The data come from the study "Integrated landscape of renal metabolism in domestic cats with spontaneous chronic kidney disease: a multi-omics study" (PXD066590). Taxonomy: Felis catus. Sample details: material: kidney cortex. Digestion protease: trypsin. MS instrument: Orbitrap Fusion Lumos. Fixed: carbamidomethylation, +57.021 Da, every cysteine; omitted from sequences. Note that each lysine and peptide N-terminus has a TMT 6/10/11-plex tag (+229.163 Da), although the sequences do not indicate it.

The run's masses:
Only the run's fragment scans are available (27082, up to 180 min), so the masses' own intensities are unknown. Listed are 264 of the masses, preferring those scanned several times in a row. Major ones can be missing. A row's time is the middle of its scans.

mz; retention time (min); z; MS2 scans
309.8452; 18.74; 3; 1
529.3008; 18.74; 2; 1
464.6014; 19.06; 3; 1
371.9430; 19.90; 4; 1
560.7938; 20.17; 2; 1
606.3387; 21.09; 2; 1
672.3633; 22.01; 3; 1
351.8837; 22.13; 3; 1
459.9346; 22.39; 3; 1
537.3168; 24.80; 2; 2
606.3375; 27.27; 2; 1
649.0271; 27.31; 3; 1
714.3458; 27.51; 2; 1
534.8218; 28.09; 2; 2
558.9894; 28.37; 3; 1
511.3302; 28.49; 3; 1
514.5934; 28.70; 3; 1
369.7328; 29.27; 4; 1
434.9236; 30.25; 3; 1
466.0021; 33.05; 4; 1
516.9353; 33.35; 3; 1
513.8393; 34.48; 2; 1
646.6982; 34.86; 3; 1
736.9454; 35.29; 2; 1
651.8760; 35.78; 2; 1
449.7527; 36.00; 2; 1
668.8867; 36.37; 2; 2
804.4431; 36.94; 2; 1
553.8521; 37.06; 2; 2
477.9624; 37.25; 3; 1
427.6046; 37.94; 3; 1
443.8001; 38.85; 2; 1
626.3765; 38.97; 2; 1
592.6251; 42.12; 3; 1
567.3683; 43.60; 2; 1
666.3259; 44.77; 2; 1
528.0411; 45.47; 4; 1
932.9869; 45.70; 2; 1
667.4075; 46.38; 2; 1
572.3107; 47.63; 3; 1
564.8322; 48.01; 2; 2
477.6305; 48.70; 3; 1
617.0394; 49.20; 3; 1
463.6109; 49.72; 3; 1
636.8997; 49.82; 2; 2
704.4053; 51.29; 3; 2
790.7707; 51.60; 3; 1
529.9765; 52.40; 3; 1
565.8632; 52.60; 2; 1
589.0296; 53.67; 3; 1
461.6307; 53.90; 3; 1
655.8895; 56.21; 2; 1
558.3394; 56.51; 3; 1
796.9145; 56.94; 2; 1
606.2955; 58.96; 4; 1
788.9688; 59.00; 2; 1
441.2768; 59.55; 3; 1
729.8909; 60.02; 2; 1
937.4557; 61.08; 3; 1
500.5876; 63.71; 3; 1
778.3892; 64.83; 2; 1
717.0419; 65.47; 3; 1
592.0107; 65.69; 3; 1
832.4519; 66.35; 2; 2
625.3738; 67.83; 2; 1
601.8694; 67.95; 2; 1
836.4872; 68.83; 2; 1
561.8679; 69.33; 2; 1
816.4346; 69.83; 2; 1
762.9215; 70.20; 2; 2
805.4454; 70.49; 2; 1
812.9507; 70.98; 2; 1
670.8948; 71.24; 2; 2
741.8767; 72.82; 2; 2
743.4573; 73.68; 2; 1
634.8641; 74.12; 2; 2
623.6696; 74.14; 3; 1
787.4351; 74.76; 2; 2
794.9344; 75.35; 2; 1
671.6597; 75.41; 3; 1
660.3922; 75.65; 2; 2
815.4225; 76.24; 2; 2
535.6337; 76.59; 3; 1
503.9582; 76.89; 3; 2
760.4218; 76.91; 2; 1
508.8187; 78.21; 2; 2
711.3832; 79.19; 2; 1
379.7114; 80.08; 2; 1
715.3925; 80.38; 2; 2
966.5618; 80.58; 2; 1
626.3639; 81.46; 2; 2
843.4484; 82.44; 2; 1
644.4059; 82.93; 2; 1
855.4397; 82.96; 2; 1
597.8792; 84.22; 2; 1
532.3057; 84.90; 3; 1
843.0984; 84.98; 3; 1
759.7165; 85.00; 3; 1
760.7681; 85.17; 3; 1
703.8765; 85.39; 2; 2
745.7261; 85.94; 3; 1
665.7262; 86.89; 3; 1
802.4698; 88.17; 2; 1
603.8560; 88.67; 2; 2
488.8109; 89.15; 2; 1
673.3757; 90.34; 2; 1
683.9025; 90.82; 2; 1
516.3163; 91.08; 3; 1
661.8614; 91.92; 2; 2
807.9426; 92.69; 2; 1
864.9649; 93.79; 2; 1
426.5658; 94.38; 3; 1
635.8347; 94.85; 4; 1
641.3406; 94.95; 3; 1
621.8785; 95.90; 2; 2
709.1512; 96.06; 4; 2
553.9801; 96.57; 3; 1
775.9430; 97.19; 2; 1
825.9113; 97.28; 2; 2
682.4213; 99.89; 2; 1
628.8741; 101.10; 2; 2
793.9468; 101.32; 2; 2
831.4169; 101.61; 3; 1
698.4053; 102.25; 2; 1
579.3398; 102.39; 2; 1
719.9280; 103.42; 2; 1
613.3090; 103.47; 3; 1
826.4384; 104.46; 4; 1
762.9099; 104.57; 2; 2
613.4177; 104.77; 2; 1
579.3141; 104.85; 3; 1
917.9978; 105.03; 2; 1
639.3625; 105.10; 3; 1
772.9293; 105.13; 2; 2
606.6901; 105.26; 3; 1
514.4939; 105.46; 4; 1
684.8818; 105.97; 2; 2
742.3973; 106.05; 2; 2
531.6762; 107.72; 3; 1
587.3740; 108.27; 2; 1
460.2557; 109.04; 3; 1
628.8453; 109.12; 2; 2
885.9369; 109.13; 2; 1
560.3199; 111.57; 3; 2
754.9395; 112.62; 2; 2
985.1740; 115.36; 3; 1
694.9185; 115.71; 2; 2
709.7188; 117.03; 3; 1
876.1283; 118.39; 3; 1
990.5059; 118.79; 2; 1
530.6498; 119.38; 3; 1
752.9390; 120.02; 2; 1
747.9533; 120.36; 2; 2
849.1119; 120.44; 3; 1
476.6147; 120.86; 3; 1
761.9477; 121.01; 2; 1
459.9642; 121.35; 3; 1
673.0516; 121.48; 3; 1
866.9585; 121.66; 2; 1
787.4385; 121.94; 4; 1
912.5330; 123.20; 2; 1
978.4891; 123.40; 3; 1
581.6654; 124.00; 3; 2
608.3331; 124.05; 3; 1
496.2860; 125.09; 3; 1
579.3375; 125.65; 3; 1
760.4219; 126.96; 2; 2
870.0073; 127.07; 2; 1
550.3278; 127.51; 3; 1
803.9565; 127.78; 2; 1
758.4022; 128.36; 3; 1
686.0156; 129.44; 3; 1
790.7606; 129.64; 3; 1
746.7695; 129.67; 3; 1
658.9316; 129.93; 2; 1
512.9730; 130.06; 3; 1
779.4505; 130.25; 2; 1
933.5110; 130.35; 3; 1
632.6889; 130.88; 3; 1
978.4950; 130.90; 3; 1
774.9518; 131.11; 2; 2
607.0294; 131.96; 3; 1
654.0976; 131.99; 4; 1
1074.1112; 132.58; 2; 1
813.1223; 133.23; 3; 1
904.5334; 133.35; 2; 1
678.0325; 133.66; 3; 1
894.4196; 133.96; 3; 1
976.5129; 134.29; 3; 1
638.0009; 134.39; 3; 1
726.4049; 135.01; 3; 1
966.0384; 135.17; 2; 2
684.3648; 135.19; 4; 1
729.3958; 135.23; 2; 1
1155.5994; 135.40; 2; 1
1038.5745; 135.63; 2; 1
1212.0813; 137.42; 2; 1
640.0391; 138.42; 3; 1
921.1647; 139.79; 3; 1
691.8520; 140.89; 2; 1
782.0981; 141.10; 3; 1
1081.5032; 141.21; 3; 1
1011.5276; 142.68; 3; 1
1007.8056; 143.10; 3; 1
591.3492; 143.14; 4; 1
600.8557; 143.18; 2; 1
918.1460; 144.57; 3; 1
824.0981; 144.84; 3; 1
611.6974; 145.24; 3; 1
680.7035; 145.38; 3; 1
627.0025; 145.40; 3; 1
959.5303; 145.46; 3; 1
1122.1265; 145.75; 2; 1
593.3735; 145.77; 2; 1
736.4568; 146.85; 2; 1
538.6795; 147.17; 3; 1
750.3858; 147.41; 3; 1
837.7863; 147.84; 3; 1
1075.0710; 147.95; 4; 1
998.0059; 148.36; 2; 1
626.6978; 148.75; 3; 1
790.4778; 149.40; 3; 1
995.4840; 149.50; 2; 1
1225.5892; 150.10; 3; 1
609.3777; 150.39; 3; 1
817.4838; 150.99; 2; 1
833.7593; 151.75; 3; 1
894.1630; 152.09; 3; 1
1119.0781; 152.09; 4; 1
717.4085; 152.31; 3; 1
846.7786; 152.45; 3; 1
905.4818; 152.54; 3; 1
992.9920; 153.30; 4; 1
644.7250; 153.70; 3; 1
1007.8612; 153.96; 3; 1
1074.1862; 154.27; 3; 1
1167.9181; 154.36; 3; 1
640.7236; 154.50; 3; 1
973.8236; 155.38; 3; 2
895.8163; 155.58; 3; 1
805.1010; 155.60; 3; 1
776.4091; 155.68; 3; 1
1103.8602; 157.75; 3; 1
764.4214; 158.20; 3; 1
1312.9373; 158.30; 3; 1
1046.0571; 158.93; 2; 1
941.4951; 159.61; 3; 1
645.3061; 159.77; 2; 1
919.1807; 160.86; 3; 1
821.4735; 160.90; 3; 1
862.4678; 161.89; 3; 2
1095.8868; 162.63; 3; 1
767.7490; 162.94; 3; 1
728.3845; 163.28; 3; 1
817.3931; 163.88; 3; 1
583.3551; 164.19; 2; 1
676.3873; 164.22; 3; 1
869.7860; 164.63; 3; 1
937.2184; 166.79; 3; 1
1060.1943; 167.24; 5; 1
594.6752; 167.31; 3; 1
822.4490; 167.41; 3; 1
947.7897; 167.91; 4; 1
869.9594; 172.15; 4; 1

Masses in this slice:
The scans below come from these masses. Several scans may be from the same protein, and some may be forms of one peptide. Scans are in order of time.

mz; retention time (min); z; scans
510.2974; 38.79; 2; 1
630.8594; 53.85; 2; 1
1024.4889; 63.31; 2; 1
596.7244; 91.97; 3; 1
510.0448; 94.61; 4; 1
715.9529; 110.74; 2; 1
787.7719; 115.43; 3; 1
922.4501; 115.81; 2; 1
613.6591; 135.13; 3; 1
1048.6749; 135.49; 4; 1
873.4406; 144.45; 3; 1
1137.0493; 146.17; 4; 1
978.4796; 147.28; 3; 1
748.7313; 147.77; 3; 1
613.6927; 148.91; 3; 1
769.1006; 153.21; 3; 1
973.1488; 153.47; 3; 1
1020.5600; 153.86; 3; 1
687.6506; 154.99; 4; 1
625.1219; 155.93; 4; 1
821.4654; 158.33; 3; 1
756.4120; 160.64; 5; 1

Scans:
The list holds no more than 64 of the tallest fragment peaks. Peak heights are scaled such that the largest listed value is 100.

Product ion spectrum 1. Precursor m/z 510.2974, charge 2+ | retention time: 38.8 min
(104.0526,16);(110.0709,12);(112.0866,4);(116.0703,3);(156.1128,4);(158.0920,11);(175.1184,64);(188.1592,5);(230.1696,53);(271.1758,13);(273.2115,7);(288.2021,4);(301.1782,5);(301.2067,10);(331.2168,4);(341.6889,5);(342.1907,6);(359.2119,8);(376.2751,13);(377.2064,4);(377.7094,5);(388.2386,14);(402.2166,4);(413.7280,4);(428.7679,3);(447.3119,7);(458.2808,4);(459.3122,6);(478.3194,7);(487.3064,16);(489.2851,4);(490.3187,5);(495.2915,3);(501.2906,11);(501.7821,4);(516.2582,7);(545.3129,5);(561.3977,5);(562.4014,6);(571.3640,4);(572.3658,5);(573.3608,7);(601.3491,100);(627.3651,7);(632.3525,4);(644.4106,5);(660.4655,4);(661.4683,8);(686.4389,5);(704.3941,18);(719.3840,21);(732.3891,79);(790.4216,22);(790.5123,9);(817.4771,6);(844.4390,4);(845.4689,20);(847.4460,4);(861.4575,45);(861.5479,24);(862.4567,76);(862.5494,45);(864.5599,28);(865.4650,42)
Ion assignments:
imm M	104.0526
imm R-NH3	112.0866
y1-NH3	158.0920
y1	175.1184
tag ion	230.1696
y2-NH3	271.1758
a1	273.2115
y2	288.2021
b1	301.2067
b2	388.2386
y3-NH3	402.2166
a3	459.3122
b3	487.3064
p-H2O^2+	501.2906
p-NH3^2+	501.7821
y4-NH3	516.2582
b4	601.3491
y5	632.3525
a5	704.3941
y6	719.3840
b5	732.3891
a6	817.4771
b6	845.4689
Possible peptides: {"ASVNMLR": "almost certain"}
From: Large ribosomal subunit protein uL30 (RPL7, A0ABI7W764)

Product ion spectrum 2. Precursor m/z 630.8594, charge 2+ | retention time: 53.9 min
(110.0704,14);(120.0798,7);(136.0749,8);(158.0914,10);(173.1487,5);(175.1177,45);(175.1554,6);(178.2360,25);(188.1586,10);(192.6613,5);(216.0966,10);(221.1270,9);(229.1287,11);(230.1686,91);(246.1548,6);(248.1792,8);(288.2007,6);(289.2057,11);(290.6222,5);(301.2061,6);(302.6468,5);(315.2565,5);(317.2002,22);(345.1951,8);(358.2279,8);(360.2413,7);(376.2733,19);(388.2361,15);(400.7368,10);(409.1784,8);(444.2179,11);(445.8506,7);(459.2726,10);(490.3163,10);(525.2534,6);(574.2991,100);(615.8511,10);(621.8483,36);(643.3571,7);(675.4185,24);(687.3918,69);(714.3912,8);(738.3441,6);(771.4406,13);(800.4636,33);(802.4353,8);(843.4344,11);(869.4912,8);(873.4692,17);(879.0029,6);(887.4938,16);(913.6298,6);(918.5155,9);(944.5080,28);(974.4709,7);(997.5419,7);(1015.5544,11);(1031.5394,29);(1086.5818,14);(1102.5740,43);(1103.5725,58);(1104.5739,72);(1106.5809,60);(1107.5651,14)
Ion assignments:
y1-NH3	158.0914
y1	175.1177
internal SQ	216.0966
y2-NH3	229.1287
tag ion	230.1686
y2	246.1548
a1	289.2057
b1	317.2002
a2	360.2413
b2	388.2361
y4-NH3	444.2179
b3	459.2726
b4	574.2991
p-H2O^2+	621.8483
b6	800.4636
y7	802.4353
b7-H2O	869.4912
y8	873.4692
b7	887.4938
y9	944.5080
b8-H2O	997.5419
b8	1015.5544
b9	1086.5818
Possible peptides: {"SAADIISQAR": "almost certain"}
From: Amidohydrolase-related domain-containing protein (DPYSL3, A0ABI7Z0G8)

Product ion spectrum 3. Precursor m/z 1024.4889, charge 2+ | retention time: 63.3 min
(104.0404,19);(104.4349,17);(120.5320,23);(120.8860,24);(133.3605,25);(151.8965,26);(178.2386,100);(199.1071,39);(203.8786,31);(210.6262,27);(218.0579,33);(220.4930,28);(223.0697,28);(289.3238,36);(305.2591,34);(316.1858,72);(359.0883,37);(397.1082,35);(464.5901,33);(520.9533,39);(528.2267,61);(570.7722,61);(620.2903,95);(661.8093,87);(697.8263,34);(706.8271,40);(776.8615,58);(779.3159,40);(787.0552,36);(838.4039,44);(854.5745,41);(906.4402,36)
Ion assignments:
y3	316.1858
b9^2+	620.2903
b10-H2O^2+	661.8093
b11-NH3^2+	697.8263
b13-NH3^2+	776.8615
b5	838.4039
Possible peptides: {"DQNNHCGIATAASYPTV": "about even"}
From: Cathepsin L1 (LOC101086605, A0ABI7WP54), if the peptide is right

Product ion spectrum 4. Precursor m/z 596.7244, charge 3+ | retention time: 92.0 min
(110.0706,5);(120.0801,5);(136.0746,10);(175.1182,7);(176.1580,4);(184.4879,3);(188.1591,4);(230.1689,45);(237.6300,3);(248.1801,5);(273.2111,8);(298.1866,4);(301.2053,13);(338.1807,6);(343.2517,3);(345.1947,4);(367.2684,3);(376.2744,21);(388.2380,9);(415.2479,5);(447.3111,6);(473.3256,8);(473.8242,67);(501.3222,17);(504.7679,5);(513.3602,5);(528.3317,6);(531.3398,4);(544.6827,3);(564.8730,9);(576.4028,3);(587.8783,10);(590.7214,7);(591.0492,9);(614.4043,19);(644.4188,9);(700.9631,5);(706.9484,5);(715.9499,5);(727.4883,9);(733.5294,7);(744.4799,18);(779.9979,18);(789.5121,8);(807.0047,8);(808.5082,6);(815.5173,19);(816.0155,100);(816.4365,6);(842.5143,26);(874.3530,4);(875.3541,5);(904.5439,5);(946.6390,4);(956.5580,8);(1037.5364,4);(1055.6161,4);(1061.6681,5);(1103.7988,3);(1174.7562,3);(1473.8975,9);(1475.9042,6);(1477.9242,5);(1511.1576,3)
Ion assignments:
tag ion	230.1689
a1	273.2111
b1	301.2053
y2^2+	367.2684
y1	376.2744
b2	388.2380
a3	473.3256
y4^2+	473.8242
b3	501.3222
y5^2+	531.3398
y6^2+	587.8783
p-H2O^3+	590.7214
p-NH3^3+	591.0492
b4	614.4043
y7^2+	644.4188
y8^2+	700.9631
b9^2+	706.9484
b5	727.4883
y2	733.5294
y9^2+	744.4799
b6	842.5143
y4	946.6390
b7	956.5580
b8	1055.6161
y5	1061.6681
y6	1174.7562
Possible peptides: {"ASLLIDNVKK": "almost certain"}
From: Long-chain-fatty-acid--CoA ligase (ACSL5, A0ABI7W132)

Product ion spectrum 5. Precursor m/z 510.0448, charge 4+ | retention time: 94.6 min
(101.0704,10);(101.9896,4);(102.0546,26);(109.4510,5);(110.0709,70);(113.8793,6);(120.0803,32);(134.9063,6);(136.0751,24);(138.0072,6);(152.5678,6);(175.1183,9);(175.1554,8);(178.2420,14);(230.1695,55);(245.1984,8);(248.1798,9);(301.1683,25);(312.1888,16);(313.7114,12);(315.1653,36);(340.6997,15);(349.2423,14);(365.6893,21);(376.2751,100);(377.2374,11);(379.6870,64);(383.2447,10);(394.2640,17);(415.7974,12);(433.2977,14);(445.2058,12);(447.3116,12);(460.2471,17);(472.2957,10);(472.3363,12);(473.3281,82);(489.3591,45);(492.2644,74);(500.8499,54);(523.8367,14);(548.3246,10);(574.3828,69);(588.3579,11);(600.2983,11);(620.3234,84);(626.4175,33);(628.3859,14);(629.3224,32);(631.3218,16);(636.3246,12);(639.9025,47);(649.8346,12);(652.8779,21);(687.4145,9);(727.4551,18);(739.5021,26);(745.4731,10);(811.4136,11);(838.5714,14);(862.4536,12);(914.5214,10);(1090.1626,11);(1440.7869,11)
Ion assignments:
imm Q	101.0704
imm E	102.0546
imm H	110.0709
imm F	120.0803
tag ion	230.1695
y3^2+	313.7114
a1	349.2423
y1	376.2751
b1	377.2374
y2-NH3	472.3363
y2	489.3591
y7^2+	523.8367
y8^2+	588.3579
b8^2+	600.2983
b3	620.3234
y3	626.4175
b9^2+	649.8346
y9^2+	652.8779
y4	739.5021
y5	838.5714
b5	862.4536
Possible peptides: {"FQDIEEAHVIHIK": "highly likely"}
From: F-BAR domain only protein 2 (FCHO2, A0ABI7YJB6)

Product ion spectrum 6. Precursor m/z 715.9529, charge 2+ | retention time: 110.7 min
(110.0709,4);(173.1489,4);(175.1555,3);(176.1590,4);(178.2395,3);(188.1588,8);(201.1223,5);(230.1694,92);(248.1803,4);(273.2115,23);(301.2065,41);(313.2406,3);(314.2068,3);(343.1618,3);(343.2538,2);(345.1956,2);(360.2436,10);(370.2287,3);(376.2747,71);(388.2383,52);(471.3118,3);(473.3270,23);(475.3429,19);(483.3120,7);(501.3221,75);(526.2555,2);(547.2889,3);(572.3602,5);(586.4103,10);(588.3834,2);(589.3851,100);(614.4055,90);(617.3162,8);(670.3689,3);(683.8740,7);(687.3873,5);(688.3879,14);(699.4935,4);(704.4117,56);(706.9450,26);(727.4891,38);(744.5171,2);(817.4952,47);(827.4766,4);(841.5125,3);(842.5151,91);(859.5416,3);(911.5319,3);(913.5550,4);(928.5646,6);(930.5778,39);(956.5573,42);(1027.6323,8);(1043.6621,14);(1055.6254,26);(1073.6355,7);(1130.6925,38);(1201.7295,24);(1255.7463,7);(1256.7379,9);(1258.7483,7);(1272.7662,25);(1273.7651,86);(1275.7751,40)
Relative to scan 4, the neutral mass is about 357.26 Da lighter. Recurring here: scan 4's b2, b3, b4, b5, b6, b7, b8 and y1. Shifted by that mass: that scan's y4 to 589.3851 (y3 here), y5 to 704.4117 (y4 here), y6 to 817.4952 (y5 here).
Ion assignments:
internal SL	201.1223
tag ion	230.1694
a1	273.2115
b1	301.2065
internal SLL	314.2068
internal IDN	343.1618
a2	360.2436
b2-H2O	370.2287
y1	376.2747
b2	388.2383
a3	473.3270
y2	475.3429
b3-H2O	483.3120
b3	501.3221
y3-NH3	572.3602
a4	586.4103
y3	589.3851
b4	614.4055
y4-NH3	687.3873
a5	699.4935
y4	704.4117
p-H2O^2+	706.9450
b5	727.4891
y5	817.4952
b6	842.5151
y6-NH3	913.5550
a7	928.5646
y6	930.5778
b7	956.5573
a8	1027.6323
y7	1043.6621
b8	1055.6254
y8	1130.6925
Possible peptides: {"ASLLIDNVK": "almost certain"}
From: Long-chain-fatty-acid--CoA ligase (ACSL5, A0ABI7W132)

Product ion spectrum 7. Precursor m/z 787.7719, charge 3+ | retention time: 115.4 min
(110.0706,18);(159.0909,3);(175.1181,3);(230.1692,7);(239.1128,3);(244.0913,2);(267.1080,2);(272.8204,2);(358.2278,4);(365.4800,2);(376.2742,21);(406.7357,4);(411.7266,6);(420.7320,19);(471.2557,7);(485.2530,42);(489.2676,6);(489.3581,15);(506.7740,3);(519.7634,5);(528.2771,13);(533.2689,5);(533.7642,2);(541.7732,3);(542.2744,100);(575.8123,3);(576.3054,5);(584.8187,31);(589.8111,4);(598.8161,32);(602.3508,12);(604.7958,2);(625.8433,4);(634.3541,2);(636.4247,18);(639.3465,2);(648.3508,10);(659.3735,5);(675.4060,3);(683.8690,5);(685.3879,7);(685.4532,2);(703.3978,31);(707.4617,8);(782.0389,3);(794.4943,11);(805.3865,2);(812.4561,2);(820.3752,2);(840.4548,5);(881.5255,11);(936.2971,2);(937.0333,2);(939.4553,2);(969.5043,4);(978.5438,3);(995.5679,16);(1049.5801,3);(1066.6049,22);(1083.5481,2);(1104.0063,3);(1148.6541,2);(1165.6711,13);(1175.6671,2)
Ion assignments:
imm H	110.0706
tag ion	230.1692
internal TH	239.1128
internal EN	244.0913
internal HE	267.1080
b2	358.2278
y1	376.2742
b6-H2O^2+	411.7266
b6^2+	420.7320
b3-H2O	471.2557
b7^2+	485.2530
b3	489.2676
y2	489.3581
b8-H2O^2+	533.2689
b8-NH3^2+	533.7642
b8^2+	542.2744
b9-H2O^2+	589.8111
b9^2+	598.8161
b4	602.3508
y3	636.4247
b10-H2O^2+	639.3465
b10^2+	648.3508
a5	675.4060
b11^2+	683.8690
b5-H2O	685.3879
b5	703.3978
y4	707.4617
y5	794.4943
a6	812.4561
b6	840.4548
y6	881.5255
b7	969.5043
y7-NH3	978.5438
y7	995.5679
y8-NH3	1049.5801
y8	1066.6049
b8	1083.5481
y9-NH3	1148.6541
y9	1165.6711
Possible peptides: {"GAMLTHENIVANSSAFLK": "almost certain"}
From: Long-chain-fatty-acid--CoA ligase (ACSL5, A0ABI7W132)

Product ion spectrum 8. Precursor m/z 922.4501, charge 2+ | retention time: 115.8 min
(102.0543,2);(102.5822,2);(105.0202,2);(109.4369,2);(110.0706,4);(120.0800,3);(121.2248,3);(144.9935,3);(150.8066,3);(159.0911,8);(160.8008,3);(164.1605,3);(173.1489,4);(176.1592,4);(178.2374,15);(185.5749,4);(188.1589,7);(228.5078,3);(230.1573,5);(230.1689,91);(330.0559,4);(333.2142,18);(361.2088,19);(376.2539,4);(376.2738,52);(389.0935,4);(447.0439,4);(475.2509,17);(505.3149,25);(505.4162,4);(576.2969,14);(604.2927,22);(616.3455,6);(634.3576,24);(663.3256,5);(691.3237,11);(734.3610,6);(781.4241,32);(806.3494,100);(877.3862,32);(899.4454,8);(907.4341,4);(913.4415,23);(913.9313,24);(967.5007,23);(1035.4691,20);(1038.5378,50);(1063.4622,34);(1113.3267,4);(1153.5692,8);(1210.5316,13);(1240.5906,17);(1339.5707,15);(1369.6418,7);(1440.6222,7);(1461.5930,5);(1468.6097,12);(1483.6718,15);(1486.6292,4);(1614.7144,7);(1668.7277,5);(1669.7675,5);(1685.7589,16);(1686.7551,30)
Ion assignments:
imm E	102.0543
imm F	120.0800
imm W	159.0911
tag ion	230.1689
a1	333.2142
b1	361.2088
y1	376.2738
b2	475.2509
y2	505.3149
a3	576.2969
b3	604.2927
y3-H2O	616.3455
y3	634.3576
a4	663.3256
b4	691.3237
y4	781.4241
b5	806.3494
b6	877.3862
p-H2O^2+	913.4415
p-NH3^2+	913.9313
y5	967.5007
a7	1035.4691
y6	1038.5378
b7	1063.4622
y7	1153.5692
b8	1210.5316
y8	1240.5906
b9	1339.5707
y9	1369.6418
a10	1440.6222
b10	1468.6097
y10	1483.6718
Possible peptides: {"MNESDAWFEEK": "almost certain"}
From: Sorting nexin-2 (SNX2, A0ABI7YB64)

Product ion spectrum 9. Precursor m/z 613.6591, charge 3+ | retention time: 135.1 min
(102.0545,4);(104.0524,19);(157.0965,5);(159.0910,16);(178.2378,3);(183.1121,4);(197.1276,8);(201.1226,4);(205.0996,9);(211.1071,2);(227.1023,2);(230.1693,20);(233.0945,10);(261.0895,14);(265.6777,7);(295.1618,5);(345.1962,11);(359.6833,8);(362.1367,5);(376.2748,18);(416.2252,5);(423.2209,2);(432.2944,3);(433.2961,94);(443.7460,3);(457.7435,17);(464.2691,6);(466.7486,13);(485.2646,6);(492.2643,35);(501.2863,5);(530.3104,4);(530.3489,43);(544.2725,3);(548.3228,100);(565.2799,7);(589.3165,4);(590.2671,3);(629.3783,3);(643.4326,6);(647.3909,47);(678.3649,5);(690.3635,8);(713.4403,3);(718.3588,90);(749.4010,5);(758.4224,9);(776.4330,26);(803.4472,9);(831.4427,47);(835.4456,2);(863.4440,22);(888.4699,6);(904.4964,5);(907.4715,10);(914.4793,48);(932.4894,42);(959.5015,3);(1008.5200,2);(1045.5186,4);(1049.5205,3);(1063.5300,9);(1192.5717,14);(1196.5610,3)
Ion assignments:
imm E	102.0545
imm M	104.0524
internal TM-CO	205.0996
internal PE	227.1023
tag ion	230.1693
internal TM	233.0945
internal ME	261.0895
b1	345.1962
internal TME	362.1367
y1	376.2748
y2	433.2961
a2	464.2691
b2	492.2643
y3-H2O	530.3104
y3	548.3228
b3	589.3165
y4-H2O	629.3783
y4	647.3909
a4	690.3635
b4	718.3588
y5-H2O	758.4224
y5	776.4330
a5	803.4472
b5	831.4427
a6	904.4964
y6	907.4715
b6-H2O	914.4793
b6	932.4894
y7	1008.5200
b7-H2O	1045.5186
b7	1063.5300
b8	1192.5717
Possible peptides: {"DFPELTMEVDGK": "almost certain"}
From: V-type proton ATPase catalytic subunit A (ATP6V1A, A0ABI7XGE4)

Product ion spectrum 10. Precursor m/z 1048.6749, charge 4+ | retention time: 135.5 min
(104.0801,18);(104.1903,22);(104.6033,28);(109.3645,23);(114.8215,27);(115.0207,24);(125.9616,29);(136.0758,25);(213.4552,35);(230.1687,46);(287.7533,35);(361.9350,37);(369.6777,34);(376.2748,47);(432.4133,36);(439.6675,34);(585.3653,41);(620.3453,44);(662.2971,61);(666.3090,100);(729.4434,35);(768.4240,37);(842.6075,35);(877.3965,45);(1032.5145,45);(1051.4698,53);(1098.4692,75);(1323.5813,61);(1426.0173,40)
Ion assignments: no ion series assigned
Possible peptides: unassigned

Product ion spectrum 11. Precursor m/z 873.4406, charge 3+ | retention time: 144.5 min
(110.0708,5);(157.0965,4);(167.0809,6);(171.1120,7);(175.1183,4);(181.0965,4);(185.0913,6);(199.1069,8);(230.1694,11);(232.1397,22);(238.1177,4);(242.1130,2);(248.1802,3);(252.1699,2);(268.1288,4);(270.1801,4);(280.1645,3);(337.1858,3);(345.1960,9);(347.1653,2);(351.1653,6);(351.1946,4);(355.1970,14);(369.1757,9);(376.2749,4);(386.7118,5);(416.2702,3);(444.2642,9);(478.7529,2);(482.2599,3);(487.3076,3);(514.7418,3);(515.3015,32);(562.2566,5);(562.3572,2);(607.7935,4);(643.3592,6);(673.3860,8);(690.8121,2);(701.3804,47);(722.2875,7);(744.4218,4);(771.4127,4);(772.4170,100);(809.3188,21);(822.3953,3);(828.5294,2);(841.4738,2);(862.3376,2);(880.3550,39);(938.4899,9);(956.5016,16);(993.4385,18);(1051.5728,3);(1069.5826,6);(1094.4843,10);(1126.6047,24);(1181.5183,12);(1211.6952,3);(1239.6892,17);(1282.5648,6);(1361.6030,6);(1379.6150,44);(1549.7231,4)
Ion assignments:
internal PS-CO	157.0965
internal PS-H2O	167.0809
internal VA	171.1120
y1	175.1183
internal PT-H2O	181.0965
internal PS	185.0913
internal PT	199.1069
tag ion	230.1694
y2	232.1397
y4^2+	238.1177
b1	345.1960
y3	347.1653
internal PSIG	355.1970
a2	416.2702
b2	444.2642
a3	487.3076
b3	515.3015
y5	562.2566
a4	673.3860
b4	701.3804
y6	722.2875
a5	744.4218
b5	772.4170
y7	809.3188
y8-H2O	862.3376
y8	880.3550
b7-H2O	938.4899
b7	956.5016
y9	993.4385
b8-H2O	1051.5728
b8	1069.5826
y10	1094.4843
b9	1126.6047
y11	1181.5183
a10	1211.6952
b10	1239.6892
y12	1282.5648
y13-H2O	1361.6030
y13	1379.6150
y15	1549.7231
Possible peptides: {"DVAWAPSIGLPTSTIASCSQDGR": "almost certain"}
From: Protein SEC13 homolog (SEC13, A0ABI7X234)

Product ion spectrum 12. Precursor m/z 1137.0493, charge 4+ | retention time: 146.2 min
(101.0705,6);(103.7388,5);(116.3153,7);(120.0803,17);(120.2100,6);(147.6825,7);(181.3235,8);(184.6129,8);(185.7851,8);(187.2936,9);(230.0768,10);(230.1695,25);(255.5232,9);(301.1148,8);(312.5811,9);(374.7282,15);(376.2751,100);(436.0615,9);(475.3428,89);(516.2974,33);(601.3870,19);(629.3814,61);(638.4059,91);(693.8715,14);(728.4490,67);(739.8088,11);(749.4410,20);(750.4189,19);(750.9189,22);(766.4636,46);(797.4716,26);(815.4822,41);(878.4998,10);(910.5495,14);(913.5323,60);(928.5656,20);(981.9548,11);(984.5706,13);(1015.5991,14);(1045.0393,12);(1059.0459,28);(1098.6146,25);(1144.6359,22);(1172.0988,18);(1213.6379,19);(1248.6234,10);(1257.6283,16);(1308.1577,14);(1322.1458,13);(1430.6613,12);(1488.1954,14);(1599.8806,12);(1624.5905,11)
Ion assignments:
imm Q	101.0705
imm F	120.0803
internal DN	230.0768
tag ion	230.1695
internal QGN[Deamidated]	301.1148
y1	376.2751
y2	475.3428
b3	516.2974
a4	601.3870
b4	629.3814
y3	638.4059
b5	728.4490
y4-NH3	749.4410
y4	766.4636
b6-H2O	797.4716
b6	815.4822
b7-H2O	910.5495
y5	913.5323
b7	928.5656
y6	984.5706
b8	1015.5991
b17^2+	1059.0459
y7	1098.6146
b9	1144.6359
y8	1213.6379
b21-H2O^2+	1248.6234
b21^2+	1257.6283
b22^2+	1322.1458
b24^2+	1430.6613
Possible peptides: {"TGQLVSLSEQNLVDCSRPQGN[Deamidated]EGCNGGLMDNAFQYVK": "more likely than not", "TGQLVSLSEQNLVDCSRPQ[Deamidated]GNEGCNGGLMDNAFQYVK": "less likely"}
From: Cathepsin L1 (LOC101086605, A0ABI7WP54)

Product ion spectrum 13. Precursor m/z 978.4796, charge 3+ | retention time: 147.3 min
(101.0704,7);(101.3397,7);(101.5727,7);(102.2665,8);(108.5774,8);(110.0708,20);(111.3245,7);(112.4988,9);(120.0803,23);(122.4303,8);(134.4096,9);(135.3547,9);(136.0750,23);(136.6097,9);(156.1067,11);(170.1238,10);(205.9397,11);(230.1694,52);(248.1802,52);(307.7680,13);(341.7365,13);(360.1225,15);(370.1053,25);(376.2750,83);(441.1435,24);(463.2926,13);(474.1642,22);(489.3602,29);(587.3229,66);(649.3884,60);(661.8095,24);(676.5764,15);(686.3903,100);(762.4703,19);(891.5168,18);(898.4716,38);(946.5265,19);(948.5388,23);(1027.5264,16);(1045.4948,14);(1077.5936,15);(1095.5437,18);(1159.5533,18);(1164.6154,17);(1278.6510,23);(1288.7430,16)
Ion assignments:
imm F	120.0803
imm Y	136.0750
tag ion	230.1694
internal PDM[Oxidation]	360.1225
y1	376.2750
internal PDM[Oxidation]N	474.1642
y2	489.3602
b3	587.3229
y3	649.3884
b4	686.3903
y4	762.4703
y5	891.5168
b6	898.4716
y6	948.5388
b7	1045.4948
y7	1077.5936
b8-CH4SO	1095.5437
b8	1159.5533
y8	1164.6154
y9	1278.6510
Possible peptides: {"LEDVPDM[Oxidation]NYFSVNSEGEICIK": "almost certain"}
From: Long-chain-fatty-acid--CoA ligase (ACSL5, A0ABI7W132)

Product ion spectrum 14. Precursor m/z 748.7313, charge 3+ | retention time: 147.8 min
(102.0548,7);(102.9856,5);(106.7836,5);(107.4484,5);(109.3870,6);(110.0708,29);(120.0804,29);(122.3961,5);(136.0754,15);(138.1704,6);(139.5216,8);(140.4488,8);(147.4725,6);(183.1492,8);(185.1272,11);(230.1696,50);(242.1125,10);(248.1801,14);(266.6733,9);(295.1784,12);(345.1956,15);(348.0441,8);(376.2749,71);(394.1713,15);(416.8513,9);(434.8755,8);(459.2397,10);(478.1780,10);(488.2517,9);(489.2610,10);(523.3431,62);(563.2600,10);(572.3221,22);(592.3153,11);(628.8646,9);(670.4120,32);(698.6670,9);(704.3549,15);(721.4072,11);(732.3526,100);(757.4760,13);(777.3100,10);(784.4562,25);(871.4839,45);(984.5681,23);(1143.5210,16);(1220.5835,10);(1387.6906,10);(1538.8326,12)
Ion assignments:
imm F	120.0804
tag ion	230.1696
internal PSG	242.1125
b1	345.1956
y1	376.2749
b2	459.2397
y2	523.3431
b3	572.3221
y3	670.4120
a4	704.3549
b4	732.3526
y4	784.4562
y5	871.4839
y6	984.5681
b9-H2O	1143.5210
Possible peptides: {"N[Deamidated]NLCPSGSTVISNFFK": "highly likely"}
From: Tetraspanin (CD81, A0ABI7W5T5)

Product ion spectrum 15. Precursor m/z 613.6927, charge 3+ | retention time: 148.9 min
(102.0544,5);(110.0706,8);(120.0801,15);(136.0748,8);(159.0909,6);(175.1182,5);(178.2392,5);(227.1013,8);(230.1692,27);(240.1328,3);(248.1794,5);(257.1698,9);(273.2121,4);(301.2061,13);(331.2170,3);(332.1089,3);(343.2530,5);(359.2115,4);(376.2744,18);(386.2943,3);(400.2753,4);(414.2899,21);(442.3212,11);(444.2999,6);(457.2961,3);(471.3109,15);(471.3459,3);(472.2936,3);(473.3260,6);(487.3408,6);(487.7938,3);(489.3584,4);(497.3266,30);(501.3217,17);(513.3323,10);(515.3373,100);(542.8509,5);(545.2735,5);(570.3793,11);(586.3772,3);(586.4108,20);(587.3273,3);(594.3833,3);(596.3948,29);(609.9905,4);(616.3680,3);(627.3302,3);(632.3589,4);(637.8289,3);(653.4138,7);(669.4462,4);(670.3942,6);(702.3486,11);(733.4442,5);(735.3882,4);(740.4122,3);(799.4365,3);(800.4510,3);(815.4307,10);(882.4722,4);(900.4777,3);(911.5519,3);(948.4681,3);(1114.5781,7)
Ion assignments:
imm E	102.0544
imm H	110.0706
tag ion	230.1692
y2^2+	257.1698
a1	331.2170
b1	359.2115
y1	376.2744
a2	444.2999
b2	472.2936
y2	513.3323
b3	587.3273
b4	702.3486
b5	815.4307
y6	911.5519
b8	1114.5781
Possible peptides: {"EIDDLIGELVHK": "almost certain"}
From: bis(5'-adenosyl)-triphosphatase (ENPP4, A0ABI7XPS6)

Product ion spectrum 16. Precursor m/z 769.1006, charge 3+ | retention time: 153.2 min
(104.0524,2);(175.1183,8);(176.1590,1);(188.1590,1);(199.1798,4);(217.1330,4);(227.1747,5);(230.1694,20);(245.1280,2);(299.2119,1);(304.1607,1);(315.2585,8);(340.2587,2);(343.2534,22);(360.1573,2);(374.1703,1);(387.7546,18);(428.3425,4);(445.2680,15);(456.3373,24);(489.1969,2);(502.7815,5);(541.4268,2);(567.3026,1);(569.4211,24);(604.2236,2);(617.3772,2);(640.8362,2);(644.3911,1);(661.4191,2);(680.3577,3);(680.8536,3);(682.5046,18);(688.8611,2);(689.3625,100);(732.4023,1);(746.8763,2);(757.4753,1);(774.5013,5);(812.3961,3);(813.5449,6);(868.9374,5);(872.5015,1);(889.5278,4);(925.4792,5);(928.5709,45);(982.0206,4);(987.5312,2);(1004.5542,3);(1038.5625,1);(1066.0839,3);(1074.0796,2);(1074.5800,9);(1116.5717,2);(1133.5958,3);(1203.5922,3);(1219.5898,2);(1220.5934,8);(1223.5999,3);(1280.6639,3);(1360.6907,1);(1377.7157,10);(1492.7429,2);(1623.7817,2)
Ion assignments:
imm M	104.0524
y1	175.1183
internal II-CO	199.1798
internal PF-CO	217.1330
internal II	227.1747
tag ion	230.1694
internal PF	245.1280
y2	304.1607
a1	315.2585
internal IIL	340.2587
b1	343.2534
internal LMD	360.1573
internal PFE	374.1703
y4^2+	387.7546
a2	428.3425
y5^2+	445.2680
b2	456.3373
internal DPFE	489.1969
y6^2+	502.7815
a3	541.4268
y7^2+	567.3026
b3	569.4211
internal PFEDD	604.2236
y8^2+	640.8362
y3-NH3	644.3911
y3	661.4191
y9-H2O^2+	680.3577
y9-NH3^2+	680.8536
b4	682.5046
y9^2+	689.3625
y10^2+	746.8763
y4-NH3	757.4753
y4	774.5013
y11^2+	812.3961
b5	813.5449
y12^2+	868.9374
y5-NH3	872.5015
y5	889.5278
y13^2+	925.4792
b6	928.5709
y14^2+	982.0206
y6-NH3	987.5312
y6	1004.5542
b14^2+	1066.0839
y7-NH3	1116.5717
y7	1133.5958
y8	1280.6639
y9-NH3	1360.6907
y9	1377.7157
y10	1492.7429
y11	1623.7817
Possible peptides: {"LIILMDPFEDDLKER": "almost certain"}
From: Long-chain-fatty-acid--CoA ligase (ACSL5, A0ABI7W132)

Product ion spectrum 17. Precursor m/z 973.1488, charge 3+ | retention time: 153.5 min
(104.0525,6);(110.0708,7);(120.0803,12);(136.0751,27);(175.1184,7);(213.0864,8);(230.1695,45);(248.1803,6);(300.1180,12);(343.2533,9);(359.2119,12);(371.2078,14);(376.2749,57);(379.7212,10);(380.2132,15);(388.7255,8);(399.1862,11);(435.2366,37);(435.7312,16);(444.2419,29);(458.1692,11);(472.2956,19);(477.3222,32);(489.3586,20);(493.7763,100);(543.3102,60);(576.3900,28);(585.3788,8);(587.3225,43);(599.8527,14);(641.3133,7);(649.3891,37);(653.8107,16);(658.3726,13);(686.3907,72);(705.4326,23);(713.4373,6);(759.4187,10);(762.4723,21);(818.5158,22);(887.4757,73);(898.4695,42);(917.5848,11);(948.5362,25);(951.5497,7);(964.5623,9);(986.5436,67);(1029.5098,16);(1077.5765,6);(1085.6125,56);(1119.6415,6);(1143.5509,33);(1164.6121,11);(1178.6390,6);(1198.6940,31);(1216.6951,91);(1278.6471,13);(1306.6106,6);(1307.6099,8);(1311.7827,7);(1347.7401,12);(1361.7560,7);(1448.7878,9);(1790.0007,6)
Relative to scan 13, the neutral mass is about 15.99 Da lighter. Recurring here: scan 13's y1, y2, y3, y4, y6, y7, y8 and y9. Shifted by that mass: that scan's b7 to 1029.5098, b8 to 1143.5509.
Ion assignments:
imm M	104.0525
imm F	120.0803
imm Y	136.0751
tag ion	230.1695
b1	343.2533
y1	376.2749
internal PDMN	458.1692
b2	472.2956
y2	489.3586
b3	587.3225
y3	649.3891
b4	686.3907
y4	762.4723
b6	898.4695
y6	948.5362
b7	1029.5098
y7	1077.5765
b8	1143.5509
y8	1164.6121
y9	1278.6471
b9	1306.6106
b9 M+1	1307.6099
Possible peptides: {"LEDVPDMNYFSVNSEGEICIK": "almost certain"}
From: Long-chain-fatty-acid--CoA ligase (ACSL5, A0ABI7W132)
Likely interfering peptide: LNSNTQVVLLSATMPSDVLEVTK (3+, m/z 973.22): y2 477.3222, y3 576.3900, b4 658.3726, y4 705.4326, b5 759.4187, y5 818.5158, b6 887.4757, y6 917.5848, b7 986.5436, b8 1085.6125, y8 1119.6415, b9 1198.6940, y9 1216.6951, b10 1311.7827, y10 1347.7401, y11 1448.7878

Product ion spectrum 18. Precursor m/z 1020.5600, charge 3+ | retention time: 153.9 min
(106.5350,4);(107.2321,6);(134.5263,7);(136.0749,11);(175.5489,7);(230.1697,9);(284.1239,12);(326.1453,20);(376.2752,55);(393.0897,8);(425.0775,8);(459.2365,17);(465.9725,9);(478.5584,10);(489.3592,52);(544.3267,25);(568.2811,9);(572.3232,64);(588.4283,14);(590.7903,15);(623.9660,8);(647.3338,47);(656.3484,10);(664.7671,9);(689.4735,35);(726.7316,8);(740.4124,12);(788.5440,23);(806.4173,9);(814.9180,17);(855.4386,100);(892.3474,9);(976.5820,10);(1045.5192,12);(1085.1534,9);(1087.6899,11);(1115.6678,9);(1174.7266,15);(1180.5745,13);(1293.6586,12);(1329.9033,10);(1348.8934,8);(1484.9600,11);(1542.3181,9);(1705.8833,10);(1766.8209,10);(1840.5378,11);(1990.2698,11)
Ion assignments:
imm Y	136.0749
tag ion	230.1697
internal PAD	284.1239
internal PNN	326.1453
y1	376.2752
b3	459.2365
y2	489.3592
a4	544.3267
b4	572.3232
y3	588.4283
y4	689.4735
b6	740.4124
y5	788.5440
b7	855.4386
y8	1087.6899
y9	1174.7266
b10	1180.5745
b11	1293.6586
Possible peptides: {"DGGIPADPNNIYLSTGASDAIVTVLK": "almost certain"}
From: alanine transaminase (GPT, A0ABI7VSH9)

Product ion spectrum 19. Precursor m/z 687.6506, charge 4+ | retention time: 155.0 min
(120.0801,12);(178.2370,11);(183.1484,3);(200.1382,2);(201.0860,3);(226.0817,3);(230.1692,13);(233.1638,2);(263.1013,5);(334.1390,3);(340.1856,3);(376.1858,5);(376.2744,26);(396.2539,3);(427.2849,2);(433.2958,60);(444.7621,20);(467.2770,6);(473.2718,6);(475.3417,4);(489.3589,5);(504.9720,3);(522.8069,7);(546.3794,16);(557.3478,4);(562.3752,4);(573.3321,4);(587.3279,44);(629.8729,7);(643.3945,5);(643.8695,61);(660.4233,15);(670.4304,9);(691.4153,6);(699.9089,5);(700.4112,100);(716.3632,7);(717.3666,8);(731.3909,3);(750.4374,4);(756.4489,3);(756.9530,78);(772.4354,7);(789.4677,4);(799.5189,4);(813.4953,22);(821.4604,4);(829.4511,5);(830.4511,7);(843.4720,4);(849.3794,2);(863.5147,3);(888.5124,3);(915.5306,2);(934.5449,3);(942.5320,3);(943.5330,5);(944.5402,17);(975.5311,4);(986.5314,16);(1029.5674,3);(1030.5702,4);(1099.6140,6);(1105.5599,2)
Ion assignments:
imm F	120.0801
internal AE	201.0860
tag ion	230.1692
internal FD	263.1013
internal FDA	334.1390
internal LFD	376.1858
y1	376.2744
y2	433.2958
b4^2+	444.7621
b5^2+	473.2718
b6^2+	522.8069
y3	546.3794
b7^2+	587.3279
y4-NH3	643.3945
b8^2+	643.8695
y4	660.4233
b9^2+	700.4112
b10^2+	756.9530
y5-NH3	772.4354
y5	789.4677
b11^2+	813.4953
y6-NH3	843.4720
b4	888.5124
b13^2+	944.5402
y7	975.5311
y8-NH3	1105.5599
Possible peptides: {"GEKN[Deamidated]GVEILLLFDAENLGK": "highly likely"}
From: Long-chain-fatty-acid--CoA ligase (ACSL5, A0ABI7W132)

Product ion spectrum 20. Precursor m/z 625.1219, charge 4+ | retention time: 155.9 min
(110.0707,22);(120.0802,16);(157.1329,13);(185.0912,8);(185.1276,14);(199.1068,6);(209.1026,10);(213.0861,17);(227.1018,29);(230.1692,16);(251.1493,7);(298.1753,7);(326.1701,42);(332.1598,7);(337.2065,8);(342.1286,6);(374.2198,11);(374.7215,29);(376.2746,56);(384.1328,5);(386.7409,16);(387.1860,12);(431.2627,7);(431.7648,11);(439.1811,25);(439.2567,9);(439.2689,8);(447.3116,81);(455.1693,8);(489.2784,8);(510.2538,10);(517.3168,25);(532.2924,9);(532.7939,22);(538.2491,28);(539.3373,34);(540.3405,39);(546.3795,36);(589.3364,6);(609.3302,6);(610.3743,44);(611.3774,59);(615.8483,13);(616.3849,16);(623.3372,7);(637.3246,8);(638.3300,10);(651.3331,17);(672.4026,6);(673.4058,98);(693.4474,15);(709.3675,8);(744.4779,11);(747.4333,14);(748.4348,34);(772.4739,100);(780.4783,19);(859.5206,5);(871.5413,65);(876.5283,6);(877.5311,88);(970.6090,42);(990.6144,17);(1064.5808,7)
Ion assignments:
imm F	120.0802
internal PS	185.0912
internal PE-CO	199.1068
internal PD	213.0861
internal PE	227.1018
tag ion	230.1692
internal LPS	298.1753
internal PEV	326.1701
internal PSF	332.1598
internal DPE	342.1286
y1	376.2746
internal PDPE	439.1811
internal PEVL	439.2567
y6^2+	439.2689
y2	447.3116
b3	517.3168
internal PDPEV	538.2491
y3	546.3795
b4	616.3849
internal PEVLPS	623.3372
internal PDPEVL	651.3331
b5	673.4058
y4	693.4474
a6	744.4779
b6	772.4739
y5	780.4783
y6-H2O	859.5206
b7	871.5413
y6	877.5311
b8	970.6090
y7	990.6144
Possible peptides: {"SSLVGVVVPDPEVLPSFVAK": "almost certain"}
From: Long-chain-fatty-acid--CoA ligase (ACSL5, A0ABI7W132)

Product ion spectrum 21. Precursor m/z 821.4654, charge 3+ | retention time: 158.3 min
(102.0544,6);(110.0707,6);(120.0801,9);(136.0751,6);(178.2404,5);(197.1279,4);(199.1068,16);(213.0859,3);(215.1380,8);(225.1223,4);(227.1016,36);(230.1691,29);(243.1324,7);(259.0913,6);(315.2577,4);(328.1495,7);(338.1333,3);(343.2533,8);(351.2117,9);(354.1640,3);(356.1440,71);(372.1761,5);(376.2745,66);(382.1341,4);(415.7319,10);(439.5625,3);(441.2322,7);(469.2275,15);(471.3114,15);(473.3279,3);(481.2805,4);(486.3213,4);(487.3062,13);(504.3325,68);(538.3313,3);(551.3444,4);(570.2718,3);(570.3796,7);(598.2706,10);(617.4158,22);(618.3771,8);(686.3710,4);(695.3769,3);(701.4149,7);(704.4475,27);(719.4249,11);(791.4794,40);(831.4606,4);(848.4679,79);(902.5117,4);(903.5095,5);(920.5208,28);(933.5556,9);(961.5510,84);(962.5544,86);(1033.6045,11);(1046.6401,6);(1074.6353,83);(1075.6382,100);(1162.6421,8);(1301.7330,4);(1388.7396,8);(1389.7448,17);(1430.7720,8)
Ion assignments:
imm E	102.0544
imm F	120.0801
internal PE-CO	199.1068
internal EL-CO	215.1380
internal EL-H2O	225.1223
internal PE	227.1016
tag ion	230.1691
internal EL	243.1324
internal EE	259.0913
a1	315.2577
internal PEE-H2O	338.1333
b1	343.2533
internal EEI-H2O	354.1640
internal PEE	356.1440
internal EEI	372.1761
y1	376.2745
internal LPEE	469.2275
b2	471.3114
y2-H2O	486.3213
y2-NH3	487.3062
y2	504.3325
internal PEEIE	598.2706
y3	617.4158
b3	618.3771
b4-H2O	701.4149
y4	704.4475
b4	719.4249
y5	791.4794
b5	848.4679
y6-H2O	902.5117
y6	920.5208
a6	933.5556
b6	961.5510
b6 M+1	962.5544
y7	1033.6045
a7	1046.6401
b7	1074.6353
b7 M+1	1075.6382
y8	1162.6421
y10	1388.7396
Possible peptides: {"LQFTELLPEEIESSLQK": "almost certain"}
From: Complex I assembly factor TIMMDC1, mitochondrial (A0ABI7Y7D1)

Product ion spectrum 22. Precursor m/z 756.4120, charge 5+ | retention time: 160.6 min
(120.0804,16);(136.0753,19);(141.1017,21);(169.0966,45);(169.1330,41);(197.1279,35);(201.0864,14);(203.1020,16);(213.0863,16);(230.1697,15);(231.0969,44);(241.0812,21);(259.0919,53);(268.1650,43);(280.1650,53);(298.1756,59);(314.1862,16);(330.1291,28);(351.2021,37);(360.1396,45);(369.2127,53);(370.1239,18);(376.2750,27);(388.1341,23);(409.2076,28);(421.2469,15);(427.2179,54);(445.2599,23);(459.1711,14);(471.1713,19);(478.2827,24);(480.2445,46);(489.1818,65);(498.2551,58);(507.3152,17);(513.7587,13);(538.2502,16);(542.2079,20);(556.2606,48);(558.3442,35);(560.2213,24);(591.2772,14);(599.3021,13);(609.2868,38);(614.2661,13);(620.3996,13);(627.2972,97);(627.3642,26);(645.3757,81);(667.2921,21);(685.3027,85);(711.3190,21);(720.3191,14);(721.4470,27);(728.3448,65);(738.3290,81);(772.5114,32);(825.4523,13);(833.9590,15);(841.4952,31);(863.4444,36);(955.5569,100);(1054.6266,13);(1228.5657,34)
Ion assignments:
tag ion	230.1697
internal LSP-H2O	280.1650
internal LSP	298.1756
y1	376.2750
y5-NH3^2+	421.2469
b2	445.2599
y6^2+	478.2827
y2	507.3152
b3	558.3442
y3	620.3996
b4-H2O	627.3642
b4	645.3757
y4	721.4470
y12-NH3^2+	825.4523
y12^2+	833.9590
b6	841.4952
y6	955.5569
y7	1054.6266
Possible peptides: {"TNLSPVSDCVQQVVELLQEQNIVPHTIMK": "highly likely"}
From: 3'-phosphoadenosine 5'-phosphosulfate synthase 2 (PAPSS2, A0ABI7WD07)

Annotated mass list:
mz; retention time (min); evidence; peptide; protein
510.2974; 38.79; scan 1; ASVNMLR; RPL7
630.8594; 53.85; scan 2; SAADIISQAR; DPYSL3
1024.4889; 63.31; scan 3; DQNNHCGIATAASYPTV (uncertain); Cathepsin L1 (A0ABI7WP54), if the peptide is right
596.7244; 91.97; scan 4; ASLLIDNVKK; ACSL5
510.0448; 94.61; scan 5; FQDIEEAHVIHIK; FCHO2
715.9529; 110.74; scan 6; ASLLIDNVK; ACSL5
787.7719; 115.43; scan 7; GAMLTHENIVANSSAFLK; ACSL5
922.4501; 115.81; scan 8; MNESDAWFEEK; SNX2
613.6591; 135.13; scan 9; DFPELTMEVDGK; ATP6V1A
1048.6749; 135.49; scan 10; not assigned; -
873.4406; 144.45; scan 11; DVAWAPSIGLPTSTIASCSQDGR; SEC13
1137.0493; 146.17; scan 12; TGQLVSLSEQNLVDCSRPQGN[Deamidated]EGCNGGLMDNAFQYVK (site uncertain); Cathepsin L1 (A0ABI7WP54)
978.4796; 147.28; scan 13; LEDVPDM[Oxidation]NYFSVNSEGEICIK; ACSL5
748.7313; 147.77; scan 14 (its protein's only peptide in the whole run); N[Deamidated]NLCPSGSTVISNFFK; CD81 (rests on one peptide)
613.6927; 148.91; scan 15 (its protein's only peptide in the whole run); EIDDLIGELVHK; ENPP4 (rests on one peptide)
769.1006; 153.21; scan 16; LIILMDPFEDDLKER; ACSL5
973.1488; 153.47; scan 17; LEDVPDMNYFSVNSEGEICIK; ACSL5
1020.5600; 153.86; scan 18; DGGIPADPNNIYLSTGASDAIVTVLK; GPT
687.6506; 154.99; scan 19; GEKN[Deamidated]GVEILLLFDAENLGK; ACSL5
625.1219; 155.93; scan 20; SSLVGVVVPDPEVLPSFVAK; ACSL5
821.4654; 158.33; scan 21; LQFTELLPEEIESSLQK; Complex I assembly factor TIMMDC1, mitochondrial (A0ABI7Y7D1)
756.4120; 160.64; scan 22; TNLSPVSDCVQQVVELLQEQNIVPHTIMK; PAPSS2

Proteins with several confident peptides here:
- Scans 4, 6, 7, 13, 16, 17, 19 and 20: 7 peptides of Long-chain-fatty-acid--CoA ligase (ACSL5, A0ABI7W132). These scans cover residues 244-253, 261-294, 323-340, 529-549 and 633-652 of its 736 residues.